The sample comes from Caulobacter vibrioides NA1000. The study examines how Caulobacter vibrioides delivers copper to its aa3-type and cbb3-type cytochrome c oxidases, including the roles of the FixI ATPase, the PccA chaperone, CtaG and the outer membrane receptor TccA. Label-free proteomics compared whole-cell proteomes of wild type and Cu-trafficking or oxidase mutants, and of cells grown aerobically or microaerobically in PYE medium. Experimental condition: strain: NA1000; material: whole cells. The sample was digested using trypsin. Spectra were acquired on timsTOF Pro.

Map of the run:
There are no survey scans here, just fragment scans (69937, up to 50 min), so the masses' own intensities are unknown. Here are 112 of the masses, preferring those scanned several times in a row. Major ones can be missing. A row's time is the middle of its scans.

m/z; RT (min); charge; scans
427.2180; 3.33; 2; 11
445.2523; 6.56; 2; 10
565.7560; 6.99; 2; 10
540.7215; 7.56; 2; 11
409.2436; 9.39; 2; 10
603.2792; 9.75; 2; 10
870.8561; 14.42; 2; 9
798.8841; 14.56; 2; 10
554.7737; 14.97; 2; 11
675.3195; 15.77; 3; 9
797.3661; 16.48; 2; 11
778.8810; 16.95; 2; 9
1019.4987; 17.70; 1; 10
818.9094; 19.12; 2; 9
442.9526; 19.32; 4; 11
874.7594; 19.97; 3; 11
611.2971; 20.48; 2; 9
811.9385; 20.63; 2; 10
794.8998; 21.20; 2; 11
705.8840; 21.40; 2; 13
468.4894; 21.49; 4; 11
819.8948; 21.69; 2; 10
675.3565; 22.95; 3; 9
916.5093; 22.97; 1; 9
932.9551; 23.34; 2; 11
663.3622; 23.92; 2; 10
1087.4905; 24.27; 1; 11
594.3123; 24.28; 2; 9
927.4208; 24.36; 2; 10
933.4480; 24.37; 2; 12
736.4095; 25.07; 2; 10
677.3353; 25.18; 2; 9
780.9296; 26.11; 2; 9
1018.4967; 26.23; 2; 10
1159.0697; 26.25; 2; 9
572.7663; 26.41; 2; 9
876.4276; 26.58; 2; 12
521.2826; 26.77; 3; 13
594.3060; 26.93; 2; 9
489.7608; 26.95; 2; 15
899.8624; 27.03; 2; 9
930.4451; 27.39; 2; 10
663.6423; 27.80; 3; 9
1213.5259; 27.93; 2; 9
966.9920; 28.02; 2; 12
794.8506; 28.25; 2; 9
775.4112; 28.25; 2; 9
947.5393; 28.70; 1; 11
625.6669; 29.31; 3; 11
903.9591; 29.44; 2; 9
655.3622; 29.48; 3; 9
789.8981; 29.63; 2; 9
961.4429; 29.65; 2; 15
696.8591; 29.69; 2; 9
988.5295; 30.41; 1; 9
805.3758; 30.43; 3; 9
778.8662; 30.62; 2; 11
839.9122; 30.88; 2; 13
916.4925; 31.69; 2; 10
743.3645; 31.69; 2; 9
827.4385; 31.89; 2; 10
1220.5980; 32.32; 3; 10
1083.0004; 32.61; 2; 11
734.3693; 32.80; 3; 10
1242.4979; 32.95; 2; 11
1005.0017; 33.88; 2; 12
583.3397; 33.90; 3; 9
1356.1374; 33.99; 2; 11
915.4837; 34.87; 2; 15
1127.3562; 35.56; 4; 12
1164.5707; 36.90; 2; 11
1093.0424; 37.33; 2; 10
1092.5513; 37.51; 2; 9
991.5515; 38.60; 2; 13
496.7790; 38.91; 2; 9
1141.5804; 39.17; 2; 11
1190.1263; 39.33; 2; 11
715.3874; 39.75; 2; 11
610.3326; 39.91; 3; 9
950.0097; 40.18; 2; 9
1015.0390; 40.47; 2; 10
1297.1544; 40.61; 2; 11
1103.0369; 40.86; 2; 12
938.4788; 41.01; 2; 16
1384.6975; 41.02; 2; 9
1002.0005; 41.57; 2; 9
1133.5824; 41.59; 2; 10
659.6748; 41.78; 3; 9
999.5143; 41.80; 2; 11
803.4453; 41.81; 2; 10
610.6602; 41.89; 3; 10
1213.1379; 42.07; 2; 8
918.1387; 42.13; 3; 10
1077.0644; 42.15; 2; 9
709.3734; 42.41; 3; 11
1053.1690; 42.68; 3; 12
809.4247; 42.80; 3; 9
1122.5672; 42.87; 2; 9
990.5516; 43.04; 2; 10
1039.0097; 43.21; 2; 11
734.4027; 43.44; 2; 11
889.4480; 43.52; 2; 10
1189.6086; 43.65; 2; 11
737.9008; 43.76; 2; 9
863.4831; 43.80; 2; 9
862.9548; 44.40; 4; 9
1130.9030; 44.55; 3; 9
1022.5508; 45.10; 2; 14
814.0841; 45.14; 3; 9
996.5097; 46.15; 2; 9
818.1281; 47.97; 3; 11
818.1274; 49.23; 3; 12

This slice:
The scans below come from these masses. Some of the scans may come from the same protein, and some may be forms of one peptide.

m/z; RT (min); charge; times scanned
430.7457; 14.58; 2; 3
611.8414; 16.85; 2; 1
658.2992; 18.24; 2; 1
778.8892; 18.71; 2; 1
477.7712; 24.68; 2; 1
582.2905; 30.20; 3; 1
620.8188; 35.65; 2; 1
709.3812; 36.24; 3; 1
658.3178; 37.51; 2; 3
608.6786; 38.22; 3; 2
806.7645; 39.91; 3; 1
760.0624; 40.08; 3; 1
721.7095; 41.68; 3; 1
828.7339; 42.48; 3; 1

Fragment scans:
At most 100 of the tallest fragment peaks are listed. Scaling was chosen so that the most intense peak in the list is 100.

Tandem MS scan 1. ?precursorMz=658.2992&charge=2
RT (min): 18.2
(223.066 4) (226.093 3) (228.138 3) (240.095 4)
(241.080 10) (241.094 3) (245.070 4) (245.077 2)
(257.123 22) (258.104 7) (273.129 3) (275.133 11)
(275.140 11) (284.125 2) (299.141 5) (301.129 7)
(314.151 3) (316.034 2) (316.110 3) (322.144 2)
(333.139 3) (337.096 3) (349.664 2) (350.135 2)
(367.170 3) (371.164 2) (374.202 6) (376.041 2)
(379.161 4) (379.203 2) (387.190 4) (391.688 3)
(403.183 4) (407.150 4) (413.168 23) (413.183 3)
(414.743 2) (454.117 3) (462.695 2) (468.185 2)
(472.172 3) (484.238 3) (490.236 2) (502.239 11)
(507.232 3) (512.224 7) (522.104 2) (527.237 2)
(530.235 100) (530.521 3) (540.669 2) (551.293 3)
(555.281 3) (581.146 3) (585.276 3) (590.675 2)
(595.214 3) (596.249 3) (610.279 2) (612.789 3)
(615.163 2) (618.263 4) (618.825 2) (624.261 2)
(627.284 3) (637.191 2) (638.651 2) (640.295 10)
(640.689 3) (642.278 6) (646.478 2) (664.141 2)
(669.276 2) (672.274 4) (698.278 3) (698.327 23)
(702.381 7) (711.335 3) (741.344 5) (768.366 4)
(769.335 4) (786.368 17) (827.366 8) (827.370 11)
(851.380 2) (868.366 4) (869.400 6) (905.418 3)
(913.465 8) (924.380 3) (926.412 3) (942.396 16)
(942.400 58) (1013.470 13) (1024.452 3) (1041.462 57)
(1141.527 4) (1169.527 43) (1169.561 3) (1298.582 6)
Fragment ions:
m/z 275.133: y2 +QQ
m/z 374.202: y3 +V
m/z 618.263: y5 +ED
m/z 786.368: y7 +PA
m/z 301.129: b2 +HY
m/z 530.235: b5 +TGA
m/z 627.284: b6 +P
m/z 314.151: b6++
m/z 698.327: b7 +A
m/z 349.664: b7++
m/z 827.370: b8 +E
m/z 942.396: b9 +D
m/z 1041.462: b10 +V
m/z 1169.527: b11 +Q
m/z 585.276: b11++
m/z 257.123: y2-H2O
m/z 258.104: y2-NH3
m/z 672.274: y6-NH3
m/z 768.366: y7-H2O
m/z 769.335: y7-NH3
m/z 512.224: b5-H2O
m/z 924.380: b9-H2O
m/z 462.695: b9-H2O++
m/z 273.129: a2
m/z 502.239: a5
m/z 1013.470: a10
m/z 1141.527: a11
m/z 245.077: ED internal
m/z 413.168: PAED internal
m/z 640.295: PAEDVQ internal
Possible peptides:
- HYTGAPAEDVQQ, probability 0.99

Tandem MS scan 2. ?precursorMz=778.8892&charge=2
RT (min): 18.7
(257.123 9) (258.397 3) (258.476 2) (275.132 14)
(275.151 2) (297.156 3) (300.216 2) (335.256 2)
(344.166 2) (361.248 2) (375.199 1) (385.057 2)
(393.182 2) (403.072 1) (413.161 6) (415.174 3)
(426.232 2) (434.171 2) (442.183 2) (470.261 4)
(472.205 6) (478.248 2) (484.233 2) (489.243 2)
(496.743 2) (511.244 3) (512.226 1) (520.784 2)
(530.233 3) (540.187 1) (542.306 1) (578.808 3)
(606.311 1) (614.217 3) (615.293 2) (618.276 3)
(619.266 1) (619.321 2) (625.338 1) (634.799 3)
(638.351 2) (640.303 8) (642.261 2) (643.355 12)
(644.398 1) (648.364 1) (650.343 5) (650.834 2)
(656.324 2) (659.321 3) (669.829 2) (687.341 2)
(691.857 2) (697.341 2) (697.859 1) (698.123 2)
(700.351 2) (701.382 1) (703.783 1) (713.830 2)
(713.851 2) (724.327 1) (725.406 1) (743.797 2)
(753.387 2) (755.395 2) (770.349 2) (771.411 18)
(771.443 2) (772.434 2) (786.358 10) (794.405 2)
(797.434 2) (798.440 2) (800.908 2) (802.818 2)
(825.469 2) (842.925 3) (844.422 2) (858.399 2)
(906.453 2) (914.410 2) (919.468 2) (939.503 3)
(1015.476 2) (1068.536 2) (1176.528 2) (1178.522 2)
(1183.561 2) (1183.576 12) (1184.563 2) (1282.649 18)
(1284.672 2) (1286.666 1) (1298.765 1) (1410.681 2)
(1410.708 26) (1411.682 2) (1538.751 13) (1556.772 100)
Compared with scan 1, this peptide measures about 241.18 Da heavier. Shared peaks include that scan's y2, y5 and y7. Moved by the same mass, divided by the ion's charge: that scan's b2 to 542.306 (b4 here), b5 to 771.411 (b7 here), b7 to 939.503 (b9 here), b7++ to 470.261 (b9++ here), b8 to 1068.536 (b10 here).
Fragment ions:
m/z 275.132: y2 +QQ
m/z 618.276: y5 +EDV
m/z 786.358: y7 +PA
m/z 914.410: y9 +GA
m/z 1015.476: y10 +T
m/z 1178.522: y11 +Y
m/z 542.306: b4
m/z 643.355: b5 +T
m/z 771.411: b7 +GA
m/z 939.503: b9 +PA
m/z 470.261: b9++
m/z 1068.536: b10 +E
m/z 1183.576: b11 +D
m/z 1282.649: b12 +V
m/z 1410.708: b13 +Q
m/z 257.123: y2-H2O
m/z 472.205: y4-NH3
m/z 713.830: y13-NH3++
m/z 625.338: b5-H2O
m/z 426.232: b8-NH3++
m/z 697.341: b13-NH3++
m/z 1556.772: precursor
m/z 297.156: GAPA internal
Possible peptides:
- LKHYTGAPAEDVQQ, probability 0.99

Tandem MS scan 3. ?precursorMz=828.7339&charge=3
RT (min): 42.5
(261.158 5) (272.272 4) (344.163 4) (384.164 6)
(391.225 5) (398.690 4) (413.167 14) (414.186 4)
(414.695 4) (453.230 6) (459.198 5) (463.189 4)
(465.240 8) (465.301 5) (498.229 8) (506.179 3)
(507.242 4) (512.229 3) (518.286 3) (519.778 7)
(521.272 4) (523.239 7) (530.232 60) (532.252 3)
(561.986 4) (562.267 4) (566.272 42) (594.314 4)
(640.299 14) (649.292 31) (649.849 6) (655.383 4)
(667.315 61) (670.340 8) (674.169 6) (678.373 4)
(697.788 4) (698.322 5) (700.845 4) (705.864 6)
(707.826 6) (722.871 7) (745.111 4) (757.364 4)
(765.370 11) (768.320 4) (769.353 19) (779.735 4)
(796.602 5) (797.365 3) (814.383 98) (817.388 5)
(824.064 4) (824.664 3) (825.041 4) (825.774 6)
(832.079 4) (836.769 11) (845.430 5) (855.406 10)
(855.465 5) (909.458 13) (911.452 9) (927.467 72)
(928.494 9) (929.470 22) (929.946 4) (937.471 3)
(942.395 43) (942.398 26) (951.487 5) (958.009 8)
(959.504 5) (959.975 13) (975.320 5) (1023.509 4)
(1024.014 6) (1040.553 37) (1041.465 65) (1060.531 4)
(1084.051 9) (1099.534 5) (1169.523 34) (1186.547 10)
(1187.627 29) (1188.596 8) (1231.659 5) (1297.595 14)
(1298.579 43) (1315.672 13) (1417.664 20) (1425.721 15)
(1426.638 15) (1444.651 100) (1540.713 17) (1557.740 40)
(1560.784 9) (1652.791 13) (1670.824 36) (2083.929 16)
Relative to scan 1, this peptide measures about 1168.60 Da heavier. The peaks in common include that scan's b5, b7, b9, b10 and b11.
Fragment ions:
m/z 566.272: y4
m/z 667.315: y5 +T
m/z 814.383: y6 +F
m/z 927.467: y7 +L
m/z 1040.553: y8 +I
m/z 1187.627: y9 +F
m/z 594.314: y9++
m/z 1315.672: y10 +Q
m/z 929.470: y15++
m/z 459.198: b4
m/z 530.232: b5 +A
m/z 698.322: b7 +PA
m/z 414.186: b8++ +E
m/z 942.395: b9 +D
m/z 1041.465: b10 +V
m/z 1169.523: b11 +Q
m/z 1297.595: b12 +Q
m/z 649.292: b12++
m/z 1444.651: b13 +F
m/z 1557.740: b14 +I
m/z 1670.824: b15 +L
m/z 909.458: b16++ +F
m/z 959.975: b17++ +T
m/z 797.365: y6-NH3
m/z 398.690: y6-H2O++
m/z 1023.509: y8-NH3
m/z 1425.721: y11-H2O
m/z 384.164: b3-H2O
m/z 512.229: b5-H2O
m/z 640.299: b12-H2O++
m/z 1426.638: b13-H2O
m/z 1540.713: b14-NH3
m/z 1652.791: b15-H2O
m/z 261.158: FI internal
m/z 413.167: PAED internal
Possible peptides:
- HYTGAPAEDVQQFILFTNYNR, probability 0.99

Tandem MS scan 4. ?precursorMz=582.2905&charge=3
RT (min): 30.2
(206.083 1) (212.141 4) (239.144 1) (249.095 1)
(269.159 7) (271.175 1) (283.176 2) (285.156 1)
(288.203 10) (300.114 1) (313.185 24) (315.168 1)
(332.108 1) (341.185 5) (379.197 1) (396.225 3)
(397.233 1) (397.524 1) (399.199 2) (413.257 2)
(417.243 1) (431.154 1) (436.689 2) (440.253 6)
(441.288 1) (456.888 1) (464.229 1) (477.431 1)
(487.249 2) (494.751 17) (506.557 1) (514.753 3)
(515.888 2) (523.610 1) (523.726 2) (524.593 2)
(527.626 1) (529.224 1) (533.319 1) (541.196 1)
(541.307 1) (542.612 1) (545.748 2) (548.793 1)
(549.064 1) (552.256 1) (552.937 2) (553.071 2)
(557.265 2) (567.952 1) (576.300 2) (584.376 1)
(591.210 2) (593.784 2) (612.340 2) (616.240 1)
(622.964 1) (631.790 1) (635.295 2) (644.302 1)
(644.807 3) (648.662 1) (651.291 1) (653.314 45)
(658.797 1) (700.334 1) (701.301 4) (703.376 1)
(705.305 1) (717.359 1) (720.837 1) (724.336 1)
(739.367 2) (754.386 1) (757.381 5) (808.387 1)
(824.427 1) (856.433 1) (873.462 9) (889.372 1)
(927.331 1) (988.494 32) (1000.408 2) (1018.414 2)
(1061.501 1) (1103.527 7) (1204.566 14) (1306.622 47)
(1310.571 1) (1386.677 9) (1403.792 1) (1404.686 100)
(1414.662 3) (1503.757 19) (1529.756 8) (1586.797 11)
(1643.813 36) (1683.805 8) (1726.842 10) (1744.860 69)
Fragment ions:
m/z 288.203: y2 +LR
m/z 417.243: y3 +E
m/z 717.359: y5 +NW
m/z 873.462: y6 +R
m/z 988.494: y7 +D
m/z 494.751: y7++
m/z 1103.527: y8 +D
m/z 552.256: y8++
m/z 1204.566: y9 +T
m/z 653.314: y10++ +T
m/z 1404.686: y11 +V
m/z 1503.757: y12 +V
m/z 1586.797: y13 +T(-18.01)
m/z 1643.813: y14 +G
m/z 341.185: b4
m/z 440.253: b5 +V
m/z 541.307: b6 +T
m/z 757.381: b8 +TD
m/z 514.753: b10++ +DR
m/z 271.175: y2-NH3
m/z 700.334: y5-NH3
m/z 856.433: y6-NH3
m/z 593.784: y9-H2O++
m/z 644.302: y10-H2O++
m/z 644.807: y10-NH3++
m/z 1386.677: y11-H2O
m/z 739.367: b8-H2O
m/z 720.837: b13-NH3++
m/z 313.185: a4
m/z 576.300: precursor-H2O+++
m/z 1744.860: precursor
m/z 332.108: TDD internal
Possible peptides:
- TGT(-18.01)VVTTDDRNWELR, probability 0.50
- T(-18.01)GTVVTTDDRNWELR, probability 0.40

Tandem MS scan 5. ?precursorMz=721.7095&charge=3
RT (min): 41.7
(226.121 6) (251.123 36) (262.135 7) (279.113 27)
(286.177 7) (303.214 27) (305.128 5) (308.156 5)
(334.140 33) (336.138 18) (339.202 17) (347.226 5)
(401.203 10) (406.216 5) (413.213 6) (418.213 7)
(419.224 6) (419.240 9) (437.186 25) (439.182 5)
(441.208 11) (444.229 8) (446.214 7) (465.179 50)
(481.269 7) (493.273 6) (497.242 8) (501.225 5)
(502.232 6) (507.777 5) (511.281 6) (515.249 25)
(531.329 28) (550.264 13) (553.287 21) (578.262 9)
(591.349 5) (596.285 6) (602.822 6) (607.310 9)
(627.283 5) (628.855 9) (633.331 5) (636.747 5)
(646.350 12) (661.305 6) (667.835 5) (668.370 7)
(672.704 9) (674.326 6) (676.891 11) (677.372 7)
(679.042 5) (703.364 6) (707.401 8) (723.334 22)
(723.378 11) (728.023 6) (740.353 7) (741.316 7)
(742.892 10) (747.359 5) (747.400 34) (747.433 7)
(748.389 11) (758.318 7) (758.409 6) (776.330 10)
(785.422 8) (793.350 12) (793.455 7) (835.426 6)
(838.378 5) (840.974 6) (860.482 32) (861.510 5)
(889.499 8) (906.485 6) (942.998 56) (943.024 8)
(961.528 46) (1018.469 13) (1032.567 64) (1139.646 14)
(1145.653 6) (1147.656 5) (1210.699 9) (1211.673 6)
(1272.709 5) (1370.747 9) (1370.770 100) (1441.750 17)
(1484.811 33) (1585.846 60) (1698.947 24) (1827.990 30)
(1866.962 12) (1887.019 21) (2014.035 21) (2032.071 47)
Fragment ions:
m/z 303.214: y2 +KR
m/z 531.329: y4 +LD
m/z 646.350: y5 +D
m/z 747.400: y6 +T
m/z 860.482: y7 +I
m/z 961.528: y8 +T
m/z 481.269: y8++
m/z 1032.567: y9 +A
m/z 1145.653: y10 +L
m/z 1370.770: y12 +PQ
m/z 1484.811: y13 +N
m/z 1585.846: y14 +T
m/z 1698.947: y15 +I
m/z 1827.990: y16 +E
m/z 942.998: y17++ +G
m/z 2032.071: y18 +F
m/z 279.113: b2 +MF
m/z 336.138: b3 +G
m/z 465.179: b4 +E
m/z 578.262: b5 +I
m/z 793.350: b7 +TN
m/z 1018.469: b9 +PQ
m/z 507.777: y9-H2O++
m/z 628.855: y11-NH3++
m/z 676.891: y12-H2O++
m/z 677.372: y12-NH3++
m/z 840.974: y15-H2O++
m/z 1866.962: y17-H2O
m/z 2014.035: y18-H2O
m/z 661.305: b6-H2O
m/z 776.330: b7-NH3
m/z 251.123: a2
m/z 437.186: a4
m/z 226.121: PQ internal
m/z 286.177: LAT internal
m/z 334.140: FGE internal
m/z 339.202: PQL internal
m/z 401.203: GEIT internal
m/z 441.208: TNPQ internal
Possible peptides:
- MFGEITNPQLATITDLDKR, probability 0.99

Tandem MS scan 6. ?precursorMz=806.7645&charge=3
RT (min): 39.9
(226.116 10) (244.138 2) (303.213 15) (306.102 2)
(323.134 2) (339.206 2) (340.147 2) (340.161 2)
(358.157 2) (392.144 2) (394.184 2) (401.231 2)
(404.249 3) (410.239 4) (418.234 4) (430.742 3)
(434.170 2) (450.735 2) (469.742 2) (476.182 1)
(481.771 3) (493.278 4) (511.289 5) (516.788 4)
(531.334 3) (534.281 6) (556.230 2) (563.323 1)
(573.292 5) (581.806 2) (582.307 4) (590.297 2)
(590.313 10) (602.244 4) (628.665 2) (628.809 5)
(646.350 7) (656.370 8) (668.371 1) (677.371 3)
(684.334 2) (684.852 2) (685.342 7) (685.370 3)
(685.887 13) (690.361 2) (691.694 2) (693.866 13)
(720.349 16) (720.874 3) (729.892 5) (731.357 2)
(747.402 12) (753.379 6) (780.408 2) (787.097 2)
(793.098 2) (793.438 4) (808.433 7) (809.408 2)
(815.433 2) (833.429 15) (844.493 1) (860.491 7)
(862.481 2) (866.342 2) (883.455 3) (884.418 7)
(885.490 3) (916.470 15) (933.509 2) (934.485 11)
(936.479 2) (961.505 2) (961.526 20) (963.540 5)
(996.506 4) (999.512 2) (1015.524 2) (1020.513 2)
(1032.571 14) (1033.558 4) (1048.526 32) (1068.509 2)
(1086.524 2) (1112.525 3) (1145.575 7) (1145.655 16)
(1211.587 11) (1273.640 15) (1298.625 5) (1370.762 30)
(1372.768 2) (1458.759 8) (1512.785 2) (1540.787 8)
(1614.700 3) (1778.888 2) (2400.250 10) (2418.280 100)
Against scan 5, the neutral mass is about 255.16 Da heavier. Shared peaks include that scan's y4, y5, y6, y7, y8, y9, y10 and y12. Moved by the same mass: that scan's b2 to 534.281 (b4 here), b4 to 720.349 (b6 here), b5 to 833.429 (b7 here), b7 to 1048.526 (b9 here), b9 to 1273.640 (b11 here).
Fragment ions:
m/z 303.213: y2 +KR
m/z 418.234: y3 +D
m/z 531.334: y4 +L
m/z 646.350: y5 +D
m/z 747.402: y6 +T
m/z 860.491: y7 +I
m/z 430.742: y7++
m/z 961.526: y8 +T
m/z 1032.571: y9 +A
m/z 516.788: y9++
m/z 1145.655: y10 +L
m/z 1370.762: y12 +PQ
m/z 685.887: y12++
m/z 793.438: y14++ +TN
m/z 534.281: b4
m/z 720.349: b6 +GE
m/z 833.429: b7 +I
m/z 934.485: b8 +T
m/z 1048.526: b9 +N
m/z 1145.575: b10 +P
m/z 573.292: b10++
m/z 1273.640: b11 +Q
m/z 693.866: b12++ +L
m/z 677.371: y12-NH3++
m/z 815.433: b7-H2O
m/z 916.470: b8-H2O
m/z 628.809: b11-NH3++
m/z 684.852: b12-H2O++
m/z 685.342: b12-NH3++
m/z 720.874: b13-NH3++
m/z 1540.787: b14-H2O
m/z 2418.280: precursor
m/z 340.161: NPQ internal
m/z 410.239: PQLA internal
m/z 511.289: PQLAT internal
Possible peptides:
- RVMFGEITNPQLATITDLDKR, probability 0.99

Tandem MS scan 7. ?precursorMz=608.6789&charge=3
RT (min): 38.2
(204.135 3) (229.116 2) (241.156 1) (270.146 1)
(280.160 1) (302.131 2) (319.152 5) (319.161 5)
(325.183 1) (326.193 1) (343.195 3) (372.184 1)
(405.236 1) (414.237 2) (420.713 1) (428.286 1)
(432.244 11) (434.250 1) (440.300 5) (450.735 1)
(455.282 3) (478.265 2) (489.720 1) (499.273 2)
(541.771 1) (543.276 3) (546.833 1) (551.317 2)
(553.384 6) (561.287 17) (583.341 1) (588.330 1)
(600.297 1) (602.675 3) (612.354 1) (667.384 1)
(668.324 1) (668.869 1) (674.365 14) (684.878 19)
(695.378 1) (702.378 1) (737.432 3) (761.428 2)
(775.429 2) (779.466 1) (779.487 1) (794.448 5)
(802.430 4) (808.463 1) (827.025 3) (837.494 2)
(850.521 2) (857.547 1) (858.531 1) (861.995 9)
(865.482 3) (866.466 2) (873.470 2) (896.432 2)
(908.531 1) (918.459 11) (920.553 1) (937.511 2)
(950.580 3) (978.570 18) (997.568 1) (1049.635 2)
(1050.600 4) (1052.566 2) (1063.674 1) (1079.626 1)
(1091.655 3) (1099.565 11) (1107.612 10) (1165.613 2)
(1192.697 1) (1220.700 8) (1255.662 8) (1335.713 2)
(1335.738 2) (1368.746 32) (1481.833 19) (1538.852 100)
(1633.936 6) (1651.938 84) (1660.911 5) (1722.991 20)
Fragment ions:
m/z 204.135: y2 +GK
m/z 319.161: y3 +D
m/z 432.244: y4 +L
m/z 561.287: y5 +E
m/z 674.365: y6 +I
m/z 802.430: y8 +GA
m/z 873.470: y9 +A
m/z 1099.565: y11 +PE
m/z 1255.662: y12 +R
m/z 1368.746: y13 +L
m/z 684.878: y13++
m/z 1481.833: y14 +L
m/z 1538.852: y15 +G
m/z 1651.938: y16 +L
m/z 551.317: y16+++
m/z 1722.991: y17 +A
m/z 861.995: y17++
m/z 343.195: b4
m/z 1079.626: b11
m/z 302.131: y3-NH3
m/z 414.237: y4-H2O
m/z 543.276: y5-H2O
m/z 541.771: y11-NH3++
m/z 761.428: y15-NH3++
m/z 1633.936: y16-H2O
m/z 325.183: b4-H2O
m/z 1660.911: b17-NH3
m/z 602.675: precursor-H2O+++
m/z 229.116: LD internal
m/z 440.300: GLLR internal
Possible peptides:
- TALGLLRPEAGAIELDGK, probability 0.99

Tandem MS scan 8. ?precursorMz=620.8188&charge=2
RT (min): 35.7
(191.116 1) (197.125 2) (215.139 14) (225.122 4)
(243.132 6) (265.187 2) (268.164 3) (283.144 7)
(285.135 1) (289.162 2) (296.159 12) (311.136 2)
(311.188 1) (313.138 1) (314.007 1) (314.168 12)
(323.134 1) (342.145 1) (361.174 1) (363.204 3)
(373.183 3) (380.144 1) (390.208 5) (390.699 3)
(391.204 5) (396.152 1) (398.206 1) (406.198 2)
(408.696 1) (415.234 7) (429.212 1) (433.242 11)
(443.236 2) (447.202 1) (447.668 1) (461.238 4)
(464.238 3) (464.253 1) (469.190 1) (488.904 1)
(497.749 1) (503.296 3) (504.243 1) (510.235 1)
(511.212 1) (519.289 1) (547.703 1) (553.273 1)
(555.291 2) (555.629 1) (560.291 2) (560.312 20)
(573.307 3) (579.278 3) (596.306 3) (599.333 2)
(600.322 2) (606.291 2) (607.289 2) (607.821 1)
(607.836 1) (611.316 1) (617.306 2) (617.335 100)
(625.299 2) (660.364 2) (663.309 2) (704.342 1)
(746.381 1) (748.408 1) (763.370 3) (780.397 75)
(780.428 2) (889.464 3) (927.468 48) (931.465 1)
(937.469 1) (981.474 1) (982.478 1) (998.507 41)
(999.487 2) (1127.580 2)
Fragment ions:
m/z 289.162: y2 +NR
m/z 390.208: y3 +T
m/z 503.296: y4 +L
m/z 560.312: y5 +G
m/z 617.335: y6 +G
m/z 780.397: y7 +Y
m/z 390.699: y7++
m/z 927.468: y8 +F
m/z 464.238: y8++
m/z 998.507: y9 +A
m/z 243.132: b2 +EI
m/z 314.168: b3 +A
m/z 461.238: b4 +F
m/z 373.183: y3-NH3
m/z 599.333: y6-H2O
m/z 763.370: y7-NH3
m/z 981.474: y9-NH3
m/z 225.122: b2-H2O
m/z 296.159: b3-H2O
m/z 443.236: b4-H2O
m/z 606.291: b5-H2O
m/z 663.309: b6-H2O
m/z 215.139: a2
m/z 433.242: a4
m/z 283.144: FY-CO internal
m/z 311.136: FY internal
m/z 982.478: y9-NH3 isotope
Possible peptides:
- EIAFYGGLTNR, probability 0.99

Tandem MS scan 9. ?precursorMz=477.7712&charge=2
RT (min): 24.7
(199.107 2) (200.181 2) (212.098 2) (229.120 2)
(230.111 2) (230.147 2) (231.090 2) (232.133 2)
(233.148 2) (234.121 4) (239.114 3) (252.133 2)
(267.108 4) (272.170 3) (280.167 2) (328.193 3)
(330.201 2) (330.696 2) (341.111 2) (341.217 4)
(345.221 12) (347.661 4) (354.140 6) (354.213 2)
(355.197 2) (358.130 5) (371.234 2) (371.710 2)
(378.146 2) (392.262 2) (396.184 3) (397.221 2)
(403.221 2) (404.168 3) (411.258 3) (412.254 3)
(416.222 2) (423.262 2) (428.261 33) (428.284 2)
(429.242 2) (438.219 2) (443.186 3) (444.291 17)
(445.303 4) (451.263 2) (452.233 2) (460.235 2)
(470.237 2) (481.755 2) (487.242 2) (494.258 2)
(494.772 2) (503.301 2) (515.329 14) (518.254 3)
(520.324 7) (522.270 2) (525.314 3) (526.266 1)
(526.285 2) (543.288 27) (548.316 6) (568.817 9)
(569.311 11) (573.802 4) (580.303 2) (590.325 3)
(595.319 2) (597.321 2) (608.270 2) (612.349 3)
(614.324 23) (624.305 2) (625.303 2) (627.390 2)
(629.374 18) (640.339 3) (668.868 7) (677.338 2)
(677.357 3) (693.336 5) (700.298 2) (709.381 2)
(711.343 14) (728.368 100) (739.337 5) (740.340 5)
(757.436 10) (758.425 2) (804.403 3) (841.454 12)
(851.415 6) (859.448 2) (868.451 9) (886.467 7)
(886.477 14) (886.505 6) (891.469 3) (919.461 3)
Fragment ions:
m/z 272.170: y2 +PR
m/z 371.234: y3 +V
m/z 428.261: y4 +G
m/z 543.288: y5 +D
m/z 614.324: y6 +A
m/z 728.368: y7 +N
m/z 841.454: y8 +I
m/z 341.217: b3 +LIN
m/z 412.254: b4 +A
m/z 354.213: y3-NH3
m/z 526.266: y5-NH3
m/z 711.343: y7-NH3
Possible peptides:
- LINADGVPR, probability 0.99

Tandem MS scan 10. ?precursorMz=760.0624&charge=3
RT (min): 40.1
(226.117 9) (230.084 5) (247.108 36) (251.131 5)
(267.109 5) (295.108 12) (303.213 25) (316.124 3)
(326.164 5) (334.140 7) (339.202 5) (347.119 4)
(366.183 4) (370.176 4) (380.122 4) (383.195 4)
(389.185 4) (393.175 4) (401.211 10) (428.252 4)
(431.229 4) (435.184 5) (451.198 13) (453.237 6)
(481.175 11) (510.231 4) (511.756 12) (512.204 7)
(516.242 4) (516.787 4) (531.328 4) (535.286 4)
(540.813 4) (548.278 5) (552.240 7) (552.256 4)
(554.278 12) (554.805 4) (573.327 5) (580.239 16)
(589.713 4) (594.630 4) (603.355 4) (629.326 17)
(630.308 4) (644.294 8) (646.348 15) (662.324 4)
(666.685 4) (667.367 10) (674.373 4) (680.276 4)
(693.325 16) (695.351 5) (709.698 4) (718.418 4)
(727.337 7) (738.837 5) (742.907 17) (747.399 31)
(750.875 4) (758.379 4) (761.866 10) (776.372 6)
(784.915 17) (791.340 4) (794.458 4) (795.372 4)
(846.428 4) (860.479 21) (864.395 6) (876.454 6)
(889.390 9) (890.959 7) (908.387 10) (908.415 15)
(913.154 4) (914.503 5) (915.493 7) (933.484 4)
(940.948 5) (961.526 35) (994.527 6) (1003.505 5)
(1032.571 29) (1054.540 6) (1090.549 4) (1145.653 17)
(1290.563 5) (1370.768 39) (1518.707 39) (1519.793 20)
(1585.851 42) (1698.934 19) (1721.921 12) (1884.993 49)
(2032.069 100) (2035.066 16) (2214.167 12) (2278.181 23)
Against scan 5, this peptide measures about 115.06 Da heavier. The peaks in common include scan 5's y7, y8, y9, y10, y12, y14, y15 and y18. Moved by the same mass: that scan's b3 to 451.198 (b4 here), b4 to 580.239 (b5 here), b5 to 693.325 (b6 here), b7 to 908.415 (b8 here).
Fragment ions:
m/z 303.213: y2 +KR
m/z 531.328: y4 +LD
m/z 646.348: y5 +D
m/z 747.399: y6 +T
m/z 860.479: y7 +I
m/z 961.526: y8 +T
m/z 1032.571: y9 +A
m/z 516.787: y9++
m/z 1145.653: y10 +L
m/z 573.327: y10++
m/z 1370.768: y12 +PQ
m/z 742.907: y13++ +N
m/z 1585.851: y14 +T
m/z 1698.934: y15 +I
m/z 914.503: y16++ +E
m/z 1884.993: y17 +G
m/z 2032.069: y18 +F
m/z 247.108: b2 +VM(+15.99)
m/z 451.198: b4 +FG
m/z 580.239: b5 +E
m/z 693.325: b6 +I
m/z 908.415: b8 +TN
m/z 401.211: y3-NH3
m/z 629.326: y5-NH3
m/z 784.915: y14-NH3++
m/z 516.242: b5-CH4SO
m/z 776.372: b7-H2O
m/z 366.183: a3
m/z 2278.181: precursor
m/z 226.117: PQ internal
m/z 295.108: M(+15.99)F internal
m/z 334.140: FGE internal
m/z 339.202: PQL internal
m/z 481.175: M(+15.99)FGE internal
Possible peptides:
- VM(+15.99)FGEITNPQLATITDLDKR, probability 0.99

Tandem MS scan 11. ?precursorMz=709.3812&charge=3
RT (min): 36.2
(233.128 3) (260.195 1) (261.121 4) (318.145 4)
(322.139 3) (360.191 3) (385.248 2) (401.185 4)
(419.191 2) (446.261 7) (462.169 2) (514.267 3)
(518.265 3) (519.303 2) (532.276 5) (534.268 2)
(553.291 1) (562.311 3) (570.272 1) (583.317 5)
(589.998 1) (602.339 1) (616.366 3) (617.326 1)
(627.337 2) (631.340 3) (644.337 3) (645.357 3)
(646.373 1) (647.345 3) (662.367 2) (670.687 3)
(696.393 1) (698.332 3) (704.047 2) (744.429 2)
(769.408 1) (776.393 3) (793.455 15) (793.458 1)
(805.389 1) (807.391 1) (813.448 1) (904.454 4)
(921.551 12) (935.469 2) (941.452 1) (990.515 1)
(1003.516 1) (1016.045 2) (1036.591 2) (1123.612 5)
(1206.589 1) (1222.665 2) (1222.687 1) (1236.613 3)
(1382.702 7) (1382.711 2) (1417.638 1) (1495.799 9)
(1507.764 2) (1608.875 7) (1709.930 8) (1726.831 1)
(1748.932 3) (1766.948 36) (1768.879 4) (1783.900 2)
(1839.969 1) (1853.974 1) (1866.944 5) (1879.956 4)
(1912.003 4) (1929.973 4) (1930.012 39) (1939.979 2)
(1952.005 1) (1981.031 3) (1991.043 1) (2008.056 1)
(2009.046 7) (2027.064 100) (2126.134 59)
Fragment ions:
m/z 260.195: y2 +IK
m/z 446.261: y4 +GE
m/z 583.317: y5 +H
m/z 696.393: y6 +L
m/z 793.458: y7 +P
m/z 921.551: y8 +K
m/z 1036.591: y9 +D
m/z 1123.612: y10 +S
m/z 562.311: y10++
m/z 1222.687: y11 +V
m/z 1382.711: y12 +C(+57.02)
m/z 1495.799: y13 +L
m/z 1608.875: y14 +L
m/z 1709.930: y15 +T
m/z 1766.948: y16 +G
m/z 1930.012: y17 +Y
m/z 2027.064: y18 +P
m/z 360.191: b3 +VPY
m/z 518.265: b5 +GT
m/z 631.340: b6 +L
m/z 744.429: b7 +L
m/z 904.454: b8 +C(+57.02)
m/z 1003.516: b9 +V
m/z 1866.944: b17
m/z 990.515: b18++ +I
m/z 1748.932: y16-H2O
m/z 1912.003: y17-H2O
m/z 2009.046: y18-H2O
m/z 2126.134: precursor
m/z 318.145: PYG internal
m/z 322.139: YGT internal
m/z 385.248: GTLL internal
m/z 419.191: PYGT internal
m/z 462.169: C(+57.02)VSD internal
m/z 532.276: PYGTL internal
m/z 534.268: PLHGE internal
m/z 645.357: PYGTLL internal
Possible peptides:
- VPYGTLLC(+57.02)VSDKPLHGEIK, probability 0.99

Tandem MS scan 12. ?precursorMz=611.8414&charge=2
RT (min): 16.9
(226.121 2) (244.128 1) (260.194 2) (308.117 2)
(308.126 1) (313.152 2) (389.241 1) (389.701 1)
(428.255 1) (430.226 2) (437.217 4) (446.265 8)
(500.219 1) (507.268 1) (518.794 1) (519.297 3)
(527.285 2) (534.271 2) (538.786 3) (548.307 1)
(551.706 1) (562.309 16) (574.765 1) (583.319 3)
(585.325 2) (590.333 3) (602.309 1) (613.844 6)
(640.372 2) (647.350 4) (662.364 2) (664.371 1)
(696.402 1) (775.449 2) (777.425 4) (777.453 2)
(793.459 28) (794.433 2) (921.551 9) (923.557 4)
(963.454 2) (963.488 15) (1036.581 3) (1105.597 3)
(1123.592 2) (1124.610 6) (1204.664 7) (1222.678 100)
Relative to scan 11, this peptide measures about 903.45 Da lighter. Recurring here: scan 11's y4, y5, y6, y7, y8, y9, y10 and y10++. Moved by the same mass, divided by the ion's charge: scan 11's b17 to 963.488 (b9 here), b18++ to 538.786 (b10++ here).
Fragment ions:
m/z 260.194: y2 +IK
m/z 389.241: y3 +E
m/z 446.265: y4 +G
m/z 583.319: y5 +H
m/z 696.402: y6 +L
m/z 793.459: y7 +P
m/z 921.551: y8 +K
m/z 1036.581: y9 +D
m/z 518.794: y9++
m/z 1123.592: y10 +S
m/z 562.309: y10++
m/z 430.226: b4
m/z 527.285: b5 +P
m/z 640.372: b6 +L
m/z 777.425: b7 +H
m/z 963.488: b9 +GE
m/z 538.786: b10++ +I
m/z 428.255: y4-H2O
m/z 775.449: y7-H2O
m/z 1105.597: y10-H2O
m/z 1222.678: precursor
m/z 437.217: LHGE internal
m/z 647.350: PLHGEI internal
Possible peptides:
- VSDKPLHGEIK, probability 0.99

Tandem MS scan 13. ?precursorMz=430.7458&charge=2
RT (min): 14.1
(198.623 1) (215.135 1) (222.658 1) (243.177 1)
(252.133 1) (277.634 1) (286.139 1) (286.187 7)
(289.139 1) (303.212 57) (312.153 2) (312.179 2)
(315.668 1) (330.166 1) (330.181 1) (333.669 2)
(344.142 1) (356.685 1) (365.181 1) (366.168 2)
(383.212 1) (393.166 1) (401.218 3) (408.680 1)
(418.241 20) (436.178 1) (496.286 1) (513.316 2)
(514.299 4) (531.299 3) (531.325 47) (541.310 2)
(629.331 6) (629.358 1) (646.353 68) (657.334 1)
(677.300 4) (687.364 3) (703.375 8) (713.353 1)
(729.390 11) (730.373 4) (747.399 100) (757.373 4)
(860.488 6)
Against scan 5, this peptide measures about 1302.63 Da lighter. Shared peaks include that scan's y2, y4, y5 and y6.
Fragment ions:
m/z 303.212: y2 +KR
m/z 418.241: y3 +D
m/z 531.325: y4 +L
m/z 646.353: y5 +D
m/z 747.399: y6 +T
m/z 330.166: b3 +ITD
m/z 286.187: y2-NH3
m/z 401.218: y3-NH3
m/z 513.316: y4-H2O
m/z 514.299: y4-NH3
m/z 629.331: y5-NH3
m/z 729.390: y6-H2O
m/z 730.373: y6-NH3
m/z 312.153: b3-H2O
m/z 860.488: precursor
Possible peptides:
- ITDLDKR, probability 0.99

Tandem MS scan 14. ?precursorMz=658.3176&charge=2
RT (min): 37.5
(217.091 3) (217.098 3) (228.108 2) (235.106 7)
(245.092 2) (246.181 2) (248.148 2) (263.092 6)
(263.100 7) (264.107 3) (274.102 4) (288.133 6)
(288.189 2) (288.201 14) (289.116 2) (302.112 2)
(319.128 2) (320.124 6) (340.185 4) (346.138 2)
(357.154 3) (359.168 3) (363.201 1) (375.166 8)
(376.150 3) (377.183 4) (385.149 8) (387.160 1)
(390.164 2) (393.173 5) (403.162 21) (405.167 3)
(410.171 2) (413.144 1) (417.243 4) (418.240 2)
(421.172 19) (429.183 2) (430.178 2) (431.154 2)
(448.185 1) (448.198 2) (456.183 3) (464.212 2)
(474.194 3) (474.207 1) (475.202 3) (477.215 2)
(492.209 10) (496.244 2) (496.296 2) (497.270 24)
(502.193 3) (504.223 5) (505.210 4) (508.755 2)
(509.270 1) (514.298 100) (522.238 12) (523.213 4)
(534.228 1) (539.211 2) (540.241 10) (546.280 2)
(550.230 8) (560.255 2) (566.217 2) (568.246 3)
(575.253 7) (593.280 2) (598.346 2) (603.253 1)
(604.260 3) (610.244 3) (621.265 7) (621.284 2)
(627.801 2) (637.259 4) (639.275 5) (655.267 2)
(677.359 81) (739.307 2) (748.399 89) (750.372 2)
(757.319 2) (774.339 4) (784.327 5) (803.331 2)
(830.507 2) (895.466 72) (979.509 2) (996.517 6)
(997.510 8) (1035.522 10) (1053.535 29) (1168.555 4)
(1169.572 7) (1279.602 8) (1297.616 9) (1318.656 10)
Fragment ions:
m/z 288.201: y2 +LR
m/z 417.243: y3 +E
m/z 514.298: y4 +P
m/z 677.359: y5 +Y
m/z 748.399: y6 +A
m/z 895.466: y7 +F
m/z 996.517: y8 +T
m/z 1053.535: y9 +G
m/z 1168.555: y10 +D
m/z 263.100: b2 +FD
m/z 320.124: b3 +G
m/z 421.172: b4 +T
m/z 568.246: b5 +F
m/z 639.275: b6 +A
m/z 497.270: y4-NH3
m/z 1035.522: y9-H2O
m/z 245.092: b2-H2O
m/z 302.112: b3-H2O
m/z 403.162: b4-H2O
m/z 550.230: b5-H2O
m/z 621.265: b6-H2O
m/z 784.327: b7-H2O
m/z 235.106: a2
m/z 393.173: a4
m/z 540.241: a5
m/z 274.102: DGT internal
m/z 340.185: PEL internal
m/z 377.183: GTFA internal
m/z 390.164: YPE internal
Possible peptides:
- FDGTFAYPELR, probability 0.99

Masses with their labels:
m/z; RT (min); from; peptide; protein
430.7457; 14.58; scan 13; ITDLDKR; nuoM
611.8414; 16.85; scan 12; VSDKPLHGEIK; amn
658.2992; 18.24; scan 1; HYTGAPAEDVQQ; amn
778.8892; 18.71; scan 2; LKHYTGAPAEDVQQ; amn
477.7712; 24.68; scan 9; LINADGVPR; Organic solvent resistance transport system ATP-binding protein (A0A0H3CG33)
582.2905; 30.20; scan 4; TGT(-18.01)VVTTDDRNWELR (site uncertain); amn
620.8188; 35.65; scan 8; EIAFYGGLTNR; nuoM
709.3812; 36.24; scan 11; VPYGTLLC(+57.02)VSDKPLHGEIK; amn
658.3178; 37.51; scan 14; FDGTFAYPELR; amn
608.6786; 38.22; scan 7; TALGLLRPEAGAIELDGK; Organic solvent resistance transport system ATP-binding protein (A0A0H3CG33)
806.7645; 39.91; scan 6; RVMFGEITNPQLATITDLDKR; nuoM
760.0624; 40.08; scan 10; VM(+15.99)FGEITNPQLATITDLDKR; nuoM
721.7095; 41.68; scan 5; MFGEITNPQLATITDLDKR; nuoM
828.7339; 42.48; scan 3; HYTGAPAEDVQQFILFTNYNR; amn

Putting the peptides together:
- Scans 1, 2, 3, 4, 11, 12 and 14: 7 peptides of AMP nucleosidase (amn, A0A0H3C461). These scans cover residues 45-55, 186-208, 372-386 and 418-436 of its 484 residues.
- Scans 5, 6, 8, 10 and 13: 5 peptides of NADH-quinone oxidoreductase chain M (nuoM, A0A0H3C7Z6). These scans cover residues 365-375 and 437-457 of its 500 residues.
- Scans 7 and 9: 2 peptides of Organic solvent resistance transport system ATP-binding protein (CCNA_03810, A0A0H3CG33). These scans cover residues 52-69 and 109-117 of its 256 residues.